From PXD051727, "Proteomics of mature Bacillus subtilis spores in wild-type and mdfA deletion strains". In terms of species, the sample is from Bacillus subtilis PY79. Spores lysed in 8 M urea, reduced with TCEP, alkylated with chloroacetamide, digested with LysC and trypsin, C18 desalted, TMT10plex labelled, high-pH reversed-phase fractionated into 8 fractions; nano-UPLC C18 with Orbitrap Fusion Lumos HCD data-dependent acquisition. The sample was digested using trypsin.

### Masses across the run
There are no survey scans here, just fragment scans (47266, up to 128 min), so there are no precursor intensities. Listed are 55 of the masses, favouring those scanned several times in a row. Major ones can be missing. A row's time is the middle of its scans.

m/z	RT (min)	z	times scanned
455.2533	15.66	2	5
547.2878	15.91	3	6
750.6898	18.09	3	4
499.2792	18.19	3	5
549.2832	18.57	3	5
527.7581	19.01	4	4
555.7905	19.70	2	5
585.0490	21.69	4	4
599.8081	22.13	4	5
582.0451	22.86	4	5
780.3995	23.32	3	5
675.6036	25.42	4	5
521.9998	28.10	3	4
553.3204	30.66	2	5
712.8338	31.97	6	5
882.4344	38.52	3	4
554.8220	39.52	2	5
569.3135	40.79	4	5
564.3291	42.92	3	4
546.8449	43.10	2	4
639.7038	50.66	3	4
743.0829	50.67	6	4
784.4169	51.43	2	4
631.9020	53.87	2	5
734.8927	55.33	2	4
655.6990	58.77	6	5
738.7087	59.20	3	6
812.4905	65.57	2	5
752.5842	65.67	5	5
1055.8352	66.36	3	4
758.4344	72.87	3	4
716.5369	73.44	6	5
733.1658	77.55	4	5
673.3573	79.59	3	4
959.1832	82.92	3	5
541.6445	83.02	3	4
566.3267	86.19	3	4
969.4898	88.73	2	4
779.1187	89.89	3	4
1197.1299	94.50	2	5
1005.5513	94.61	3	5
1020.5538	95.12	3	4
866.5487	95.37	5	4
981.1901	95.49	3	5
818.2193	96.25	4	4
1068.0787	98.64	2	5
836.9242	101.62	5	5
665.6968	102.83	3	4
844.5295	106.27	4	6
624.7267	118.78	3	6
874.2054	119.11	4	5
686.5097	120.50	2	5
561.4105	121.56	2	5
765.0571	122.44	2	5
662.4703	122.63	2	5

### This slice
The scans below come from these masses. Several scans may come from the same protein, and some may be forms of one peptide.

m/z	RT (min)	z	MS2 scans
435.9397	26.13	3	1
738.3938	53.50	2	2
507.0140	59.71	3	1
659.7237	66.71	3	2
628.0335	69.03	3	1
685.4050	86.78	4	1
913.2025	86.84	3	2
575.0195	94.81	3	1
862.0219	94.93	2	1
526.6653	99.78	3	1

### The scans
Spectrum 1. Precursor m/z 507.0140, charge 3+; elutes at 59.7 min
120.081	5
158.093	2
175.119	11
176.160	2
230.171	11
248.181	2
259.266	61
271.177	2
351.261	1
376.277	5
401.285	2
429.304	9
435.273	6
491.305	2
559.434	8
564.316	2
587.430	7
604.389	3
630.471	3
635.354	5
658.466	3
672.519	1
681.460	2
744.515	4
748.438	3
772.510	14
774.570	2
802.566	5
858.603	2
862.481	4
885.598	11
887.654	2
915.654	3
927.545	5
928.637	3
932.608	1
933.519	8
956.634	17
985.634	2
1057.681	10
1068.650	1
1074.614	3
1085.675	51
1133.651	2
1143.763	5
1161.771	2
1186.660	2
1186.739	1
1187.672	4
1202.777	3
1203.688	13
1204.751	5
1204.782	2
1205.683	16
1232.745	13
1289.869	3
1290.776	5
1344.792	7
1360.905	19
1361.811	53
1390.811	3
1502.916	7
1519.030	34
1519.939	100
Rank 1: [TMT6plex]-K[TMT6plex]LTILDK[TMT6plex] selected as M+1 (0.55); else another sequence or form (0.45)
Peak assignments:
230.171	cleaved tag
376.277	y(1)
401.285	b(3)(2+)
491.305	y(2)
559.434	a(1)
587.430	b(1)
604.389	y(3)
672.519	a(2)

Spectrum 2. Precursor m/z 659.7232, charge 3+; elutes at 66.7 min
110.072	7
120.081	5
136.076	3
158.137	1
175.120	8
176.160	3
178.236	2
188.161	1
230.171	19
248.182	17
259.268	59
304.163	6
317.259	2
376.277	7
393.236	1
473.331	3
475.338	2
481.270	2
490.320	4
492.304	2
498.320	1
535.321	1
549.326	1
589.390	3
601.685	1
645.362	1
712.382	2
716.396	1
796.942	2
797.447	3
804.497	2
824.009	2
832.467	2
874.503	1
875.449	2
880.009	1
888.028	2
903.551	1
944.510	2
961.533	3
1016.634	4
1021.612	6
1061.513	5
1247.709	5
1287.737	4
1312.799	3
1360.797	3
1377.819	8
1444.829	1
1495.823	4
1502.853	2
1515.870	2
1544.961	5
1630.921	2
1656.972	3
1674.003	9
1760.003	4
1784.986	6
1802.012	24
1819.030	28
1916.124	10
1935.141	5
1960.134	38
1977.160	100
Rank 1: [TMT6plex]-FREAVEILK[TMT6plex]EER (0.90)
Peak assignments:
120.081	Imm-F
175.120	y(1)
230.171	cleaved tag
304.163	y(2)
481.270	b(6)(2+)
645.362	b(3)-NH3
716.396	b(4)-NH3
903.551	y(5)
944.510	b(6)-NH3
961.533	b(6)
1016.634	y(6)
1444.829	y(10)
1544.961	b(9)
1656.972	b(10)-NH3
1674.003	b(10)
1977.160	p

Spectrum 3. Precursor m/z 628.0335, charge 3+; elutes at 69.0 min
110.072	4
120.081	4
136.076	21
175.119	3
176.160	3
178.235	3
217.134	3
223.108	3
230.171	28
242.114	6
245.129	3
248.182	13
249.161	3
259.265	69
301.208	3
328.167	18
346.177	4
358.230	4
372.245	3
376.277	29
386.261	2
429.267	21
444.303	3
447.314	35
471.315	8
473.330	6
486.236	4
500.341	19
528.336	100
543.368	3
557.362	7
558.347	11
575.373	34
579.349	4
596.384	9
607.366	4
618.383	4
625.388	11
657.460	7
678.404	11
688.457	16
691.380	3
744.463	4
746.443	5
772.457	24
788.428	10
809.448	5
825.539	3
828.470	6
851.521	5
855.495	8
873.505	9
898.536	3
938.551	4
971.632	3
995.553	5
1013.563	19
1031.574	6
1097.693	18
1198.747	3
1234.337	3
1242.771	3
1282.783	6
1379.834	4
Rank 1: [TMT6plex]-AAGVPFTASYIQAK[TMT6plex] (0.99)
Peak assignments:
120.081	Imm-F
136.076	Imm-Y
217.134	PF-CO internal
230.171	cleaved tag
245.129	PF internal
301.208	b(1)
328.167	PFT-H2O internal
346.177	PFT internal
372.245	b(2)
376.277	y(1)
429.267	b(3)
447.314	y(2)
500.341	a(4)
528.336	b(4)
557.362	y(3)-H2O
558.347	y(3)-NH3
575.373	y(3)
625.388	b(5)
688.457	y(4)
744.463	a(6)
772.457	b(6)
851.521	y(5)
855.495	b(7)-H2O
873.505	b(7)
938.551	y(6)
1013.563	b(9)-H2O
1031.574	b(9)

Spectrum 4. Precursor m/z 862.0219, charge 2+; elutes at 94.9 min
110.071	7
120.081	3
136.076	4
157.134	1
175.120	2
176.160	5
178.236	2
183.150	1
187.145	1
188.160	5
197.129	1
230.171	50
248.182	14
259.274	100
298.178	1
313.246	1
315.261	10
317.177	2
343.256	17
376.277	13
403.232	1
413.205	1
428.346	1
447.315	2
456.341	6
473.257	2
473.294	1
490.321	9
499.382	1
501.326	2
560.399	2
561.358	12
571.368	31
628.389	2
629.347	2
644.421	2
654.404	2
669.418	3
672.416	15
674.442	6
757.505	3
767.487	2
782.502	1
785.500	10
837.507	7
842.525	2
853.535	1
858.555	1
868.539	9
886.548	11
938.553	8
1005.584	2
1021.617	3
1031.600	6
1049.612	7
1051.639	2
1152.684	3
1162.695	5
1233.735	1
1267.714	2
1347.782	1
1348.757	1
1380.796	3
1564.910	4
Rank 1: [TMT6plex]-LLDTITYIANK[TMT6plex] (0.99)
Peak assignments:
136.076	Imm-Y
230.171	cleaved tag
315.261	a(1)
343.256	b(1)
376.277	y(1)
428.346	a(2)
456.341	b(2)
473.294	y(2)-NH3
490.321	y(2)
561.358	y(3)
571.368	b(3)
644.421	a(4)
654.404	b(4)-H2O
672.416	b(4)
674.442	y(4)
757.505	a(5)
767.487	b(5)-H2O
785.500	b(5)
837.507	y(5)
858.555	a(6)
868.539	b(6)-H2O
886.548	b(6)
938.553	y(6)
1021.617	a(7)
1031.600	b(7)-H2O
1049.612	b(7)
1051.639	y(7)
1152.684	y(8)
1162.695	b(8)
1233.735	b(9)
1267.714	y(9)
1347.782	b(10)
1380.796	y(10)

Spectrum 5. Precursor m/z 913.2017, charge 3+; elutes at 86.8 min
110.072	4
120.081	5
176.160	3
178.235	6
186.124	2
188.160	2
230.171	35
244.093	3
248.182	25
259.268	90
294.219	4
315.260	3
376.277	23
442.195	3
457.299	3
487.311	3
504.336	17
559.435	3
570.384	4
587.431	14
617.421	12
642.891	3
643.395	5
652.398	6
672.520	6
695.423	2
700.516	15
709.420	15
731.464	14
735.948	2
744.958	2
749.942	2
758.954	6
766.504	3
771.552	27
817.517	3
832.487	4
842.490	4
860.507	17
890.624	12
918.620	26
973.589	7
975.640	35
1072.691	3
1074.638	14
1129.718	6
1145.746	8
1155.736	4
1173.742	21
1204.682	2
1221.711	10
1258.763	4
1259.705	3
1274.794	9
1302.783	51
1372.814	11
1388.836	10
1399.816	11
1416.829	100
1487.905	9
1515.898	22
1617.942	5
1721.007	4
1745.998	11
Rank 1: [TMT6plex]-K[TMT6plex]IAFGPTENVFTIENLQK[TMT6plex] selected as M+1 (0.98)
Peak assignments:
120.081	Imm-F
230.171	cleaved tag
244.093	EN internal
294.219	b(1)(2+)
376.277	y(1)
442.195	PTEN internal
487.311	y(2)-NH3
504.336	y(2)
559.435	a(1)
587.431	b(1)
617.421	y(3)
642.891	b(8)-H2O(2+)
643.395	b(8)-H2O(2+) 13C
672.520	a(2)
700.516	b(2)
731.464	y(4)
749.942	b(10)-NH3(2+)
771.552	b(3)
842.490	y(5)-H2O
860.507	y(5)
890.624	a(4)
918.620	b(4)
973.589	y(6)
975.640	b(5)
1072.691	b(6)
1074.638	y(7)
1145.746	a(7)
1155.736	b(7)-H2O
1173.742	b(7)
1204.682	y(8)-NH3
1221.711	y(8)
1274.794	a(8)
1302.783	b(8)
1388.836	a(9)
1416.829	b(9)
1487.905	a(10)
1515.898	b(10)
1745.998	b(12)-H2O

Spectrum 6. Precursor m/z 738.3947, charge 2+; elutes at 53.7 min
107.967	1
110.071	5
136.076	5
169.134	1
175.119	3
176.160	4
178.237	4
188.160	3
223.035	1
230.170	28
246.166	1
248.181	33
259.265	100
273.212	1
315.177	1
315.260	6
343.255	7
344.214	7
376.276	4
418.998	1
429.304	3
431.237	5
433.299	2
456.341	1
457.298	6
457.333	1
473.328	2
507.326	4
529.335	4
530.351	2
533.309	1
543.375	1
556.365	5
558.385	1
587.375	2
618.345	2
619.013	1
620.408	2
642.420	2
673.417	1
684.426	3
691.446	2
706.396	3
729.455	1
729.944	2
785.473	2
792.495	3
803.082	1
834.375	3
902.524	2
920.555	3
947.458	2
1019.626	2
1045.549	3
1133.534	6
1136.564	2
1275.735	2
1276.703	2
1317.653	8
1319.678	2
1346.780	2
Rank 1: [TMT6plex]-LWLSSNDQQR (0.90)
Peak assignments:
175.119	y(1)
230.170	cleaved tag
315.260	a(1)
343.255	b(1)
431.237	y(3)
529.335	b(2)
642.420	b(3)
729.455	b(4)
834.375	y(7)
947.458	y(8)
1045.549	b(7)
1133.534	y(9)

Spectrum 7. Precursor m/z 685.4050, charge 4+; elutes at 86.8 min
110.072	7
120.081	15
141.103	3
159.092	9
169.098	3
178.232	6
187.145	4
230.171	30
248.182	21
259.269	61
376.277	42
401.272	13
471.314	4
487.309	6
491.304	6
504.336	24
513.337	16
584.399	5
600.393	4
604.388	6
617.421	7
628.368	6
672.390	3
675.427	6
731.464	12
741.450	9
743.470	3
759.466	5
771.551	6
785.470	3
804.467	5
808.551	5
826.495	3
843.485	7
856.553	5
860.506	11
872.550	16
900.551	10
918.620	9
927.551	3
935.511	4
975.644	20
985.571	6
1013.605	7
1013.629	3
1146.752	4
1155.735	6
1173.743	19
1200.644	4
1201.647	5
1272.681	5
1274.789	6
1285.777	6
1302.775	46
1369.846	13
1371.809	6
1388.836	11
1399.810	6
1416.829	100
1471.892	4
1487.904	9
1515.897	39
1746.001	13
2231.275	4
Rank 1: [TMT6plex]-K[TMT6plex]IAFGPTENVFTIENLQK[TMT6plex] selected as M+2 (0.99)
Peak assignments:
120.081	Imm-F
230.171	cleaved tag
376.277	y(1)
487.309	y(2)-NH3
504.336	y(2)
600.393	y(3)-NH3
617.421	y(3)
731.464	y(4)
771.551	b(3)
843.485	y(5)-NH3
860.506	y(5)
918.620	b(4)
975.644	b(5)
1155.735	b(7)-H2O
1173.743	b(7)
1274.789	a(8)
1302.775	b(8)
1388.836	a(9)
1399.810	b(9)-NH3
1416.829	b(9)
1487.904	a(10)
1515.897	b(10)
1746.001	b(12)-H2O

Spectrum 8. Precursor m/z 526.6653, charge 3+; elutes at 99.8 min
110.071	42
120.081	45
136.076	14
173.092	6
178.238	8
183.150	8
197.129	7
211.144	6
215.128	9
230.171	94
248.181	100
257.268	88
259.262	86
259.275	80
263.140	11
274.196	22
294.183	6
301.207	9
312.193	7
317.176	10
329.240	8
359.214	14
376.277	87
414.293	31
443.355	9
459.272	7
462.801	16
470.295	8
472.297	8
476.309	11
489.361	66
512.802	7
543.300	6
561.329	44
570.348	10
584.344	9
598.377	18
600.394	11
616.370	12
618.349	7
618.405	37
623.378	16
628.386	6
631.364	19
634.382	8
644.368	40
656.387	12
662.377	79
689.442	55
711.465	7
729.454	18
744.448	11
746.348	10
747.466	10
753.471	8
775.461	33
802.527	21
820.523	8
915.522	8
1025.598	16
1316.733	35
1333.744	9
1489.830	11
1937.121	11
Rank 1: [TMT6plex]-AIM[Oxidation]TLLAELK[TMT6plex] selected as M+1 (0.99)
Peak assignments:
230.171	cleaved tag
301.207	b(1)
376.277	y(1)
414.293	b(2)
489.361	y(2)
561.329	b(3)
598.377	b(4)-CH4SO
600.394	y(3)-H2O
618.405	y(3)
634.382	a(4)
644.368	b(4)-H2O
662.377	b(4)
689.442	y(4)
711.465	b(5)-CH4SO
747.466	a(5)
775.461	b(5)
802.527	y(5)

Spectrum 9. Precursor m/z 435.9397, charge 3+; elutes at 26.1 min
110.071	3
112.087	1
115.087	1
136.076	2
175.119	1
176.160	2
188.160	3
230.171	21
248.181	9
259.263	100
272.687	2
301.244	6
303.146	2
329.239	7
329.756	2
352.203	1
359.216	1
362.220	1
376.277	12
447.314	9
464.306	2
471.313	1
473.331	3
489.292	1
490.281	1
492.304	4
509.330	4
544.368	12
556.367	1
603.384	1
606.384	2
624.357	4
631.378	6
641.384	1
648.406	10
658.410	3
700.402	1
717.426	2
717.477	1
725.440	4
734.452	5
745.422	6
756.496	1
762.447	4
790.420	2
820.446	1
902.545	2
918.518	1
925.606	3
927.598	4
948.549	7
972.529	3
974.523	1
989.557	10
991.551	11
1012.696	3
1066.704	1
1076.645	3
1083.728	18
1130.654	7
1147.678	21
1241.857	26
Rank 1: [TMT6plex]-VYRNPAK[TMT6plex] (0.99)
Peak assignments:
112.087	Imm-R-NH3
136.076	Imm-Y
230.171	cleaved tag
272.687	y(3)(2+)
301.244	a(1)
329.239	b(1)
376.277	y(1)
447.314	y(2)
464.306	a(2)
489.292	y(6)(2+)
492.304	b(2)
544.368	y(3)
631.378	b(3)-NH3
641.384	y(4)-NH3
648.406	b(3)
658.410	y(4)
734.452	a(4)
745.422	b(4)-NH3
762.447	b(4)

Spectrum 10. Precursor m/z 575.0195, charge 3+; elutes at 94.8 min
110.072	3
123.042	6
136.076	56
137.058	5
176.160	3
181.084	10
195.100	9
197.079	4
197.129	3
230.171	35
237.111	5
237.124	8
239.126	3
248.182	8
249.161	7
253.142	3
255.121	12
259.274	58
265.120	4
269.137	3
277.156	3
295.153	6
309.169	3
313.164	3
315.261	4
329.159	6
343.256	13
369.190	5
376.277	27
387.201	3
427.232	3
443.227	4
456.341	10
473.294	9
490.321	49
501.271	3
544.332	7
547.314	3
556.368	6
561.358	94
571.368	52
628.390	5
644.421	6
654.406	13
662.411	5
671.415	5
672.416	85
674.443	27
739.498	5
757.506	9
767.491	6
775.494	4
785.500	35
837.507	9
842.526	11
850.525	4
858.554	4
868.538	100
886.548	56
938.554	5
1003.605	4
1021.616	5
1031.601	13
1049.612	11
Same neutral mass as scan 4, at another charge and at about the same time. Recurring here: that scan's b(6), b(7), y(1), y(2), y(3), y(4), y(5) and y(6).
Rank 1: [TMT6plex]-LLDTITYIANK[TMT6plex] (0.99)
Peak assignments:
136.076	Imm-Y
230.171	cleaved tag
237.124	TY-CO internal
249.161	YI-CO internal
265.120	TY internal
277.156	YI internal
315.261	a(1)
343.256	b(1)
376.277	y(1)
456.341	b(2)
473.294	y(2)-NH3
490.321	y(2)
544.332	y(3)-NH3
561.358	y(3)
571.368	b(3)
644.421	a(4)
654.406	b(4)-H2O
672.416	b(4)
674.443	y(4)
757.506	a(5)
767.491	b(5)-H2O
785.500	b(5)
837.507	y(5)
858.554	a(6)
868.538	b(6)-H2O
886.548	b(6)
938.554	y(6)
1021.616	a(7)
1031.601	b(7)-H2O
1049.612	b(7)

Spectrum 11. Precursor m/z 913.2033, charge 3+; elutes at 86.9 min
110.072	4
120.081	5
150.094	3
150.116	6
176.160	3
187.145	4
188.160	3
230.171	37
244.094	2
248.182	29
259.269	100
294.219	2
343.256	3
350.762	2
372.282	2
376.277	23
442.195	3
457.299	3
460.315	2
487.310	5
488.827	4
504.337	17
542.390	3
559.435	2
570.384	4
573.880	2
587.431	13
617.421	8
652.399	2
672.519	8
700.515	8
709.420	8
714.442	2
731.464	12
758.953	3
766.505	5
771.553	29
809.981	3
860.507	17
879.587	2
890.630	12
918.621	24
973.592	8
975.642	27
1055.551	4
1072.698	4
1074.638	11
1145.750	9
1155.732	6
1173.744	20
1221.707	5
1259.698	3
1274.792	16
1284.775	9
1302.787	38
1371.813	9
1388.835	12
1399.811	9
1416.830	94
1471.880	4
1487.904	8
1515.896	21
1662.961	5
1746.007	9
Rank 1: [TMT6plex]-K[TMT6plex]IAFGPTENVFTIENLQK[TMT6plex] selected as M+1 (0.99)
Peak assignments:
120.081	Imm-F
230.171	cleaved tag
244.094	EN internal
294.219	b(1)(2+)
350.762	b(2)(2+)
376.277	y(1)
442.195	PTEN internal
487.310	y(2)-NH3
504.337	y(2)
559.435	a(1)
587.431	b(1)
617.421	y(3)
672.519	a(2)
700.515	b(2)
714.442	y(4)-NH3
731.464	y(4)
771.553	b(3)
860.507	y(5)
890.630	a(4)
918.621	b(4)
973.592	y(6)
975.642	b(5)
1072.698	b(6)
1074.638	y(7)
1145.750	a(7)
1155.732	b(7)-H2O
1173.744	b(7)
1221.707	y(8)
1274.792	a(8)
1284.775	b(8)-H2O
1302.787	b(8)
1388.835	a(9)
1399.811	b(9)-NH3
1416.830	b(9)
1487.904	a(10)
1515.896	b(10)
1662.961	b(11)
1746.007	b(12)-H2O

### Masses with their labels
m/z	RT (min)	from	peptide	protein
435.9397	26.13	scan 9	[TMT6plex]-VYRNPAK[TMT6plex]	spoVAF
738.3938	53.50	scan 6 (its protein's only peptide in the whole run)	[TMT6plex]-LWLSSNDQQR	ytzC (rests on one peptide)
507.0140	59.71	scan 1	[TMT6plex]-K[TMT6plex]LTILDK[TMT6plex] selected as M+1 (uncertain)	spoVAF, if the peptide is right
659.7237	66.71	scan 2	[TMT6plex]-FREAVEILK[TMT6plex]EER	cotJC
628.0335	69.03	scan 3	[TMT6plex]-AAGVPFTASYIQAK[TMT6plex]	cotJC
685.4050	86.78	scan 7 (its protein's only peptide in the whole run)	[TMT6plex]-K[TMT6plex]IAFGPTENVFTIENLQK[TMT6plex] selected as M+2	mntB (rests on one peptide)
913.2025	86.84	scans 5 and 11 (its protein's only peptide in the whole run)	[TMT6plex]-K[TMT6plex]IAFGPTENVFTIENLQK[TMT6plex] selected as M+1	mntB (rests on one peptide)
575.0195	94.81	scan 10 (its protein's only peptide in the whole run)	[TMT6plex]-LLDTITYIANK[TMT6plex]	ylmA (rests on one peptide)
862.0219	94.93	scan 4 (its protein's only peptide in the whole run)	[TMT6plex]-LLDTITYIANK[TMT6plex]	ylmA (rests on one peptide)
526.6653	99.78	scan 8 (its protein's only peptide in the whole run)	[TMT6plex]-AIM[Oxidation]TLLAELK[TMT6plex] selected as M+1	mntB (rests on one peptide)

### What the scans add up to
- Scans 2 and 3: 2 peptides of Protein CotJC (cotJC, Q45538). These scans cover residues 108-121 and 172-183 of its 189 residues.
- Scans 5, 7, 8 and 11: 2 peptides of Manganese transport system ATP-binding protein MntB (mntB, O34338). These scans cover residues 174-183 and 213-230 of its 250 residues.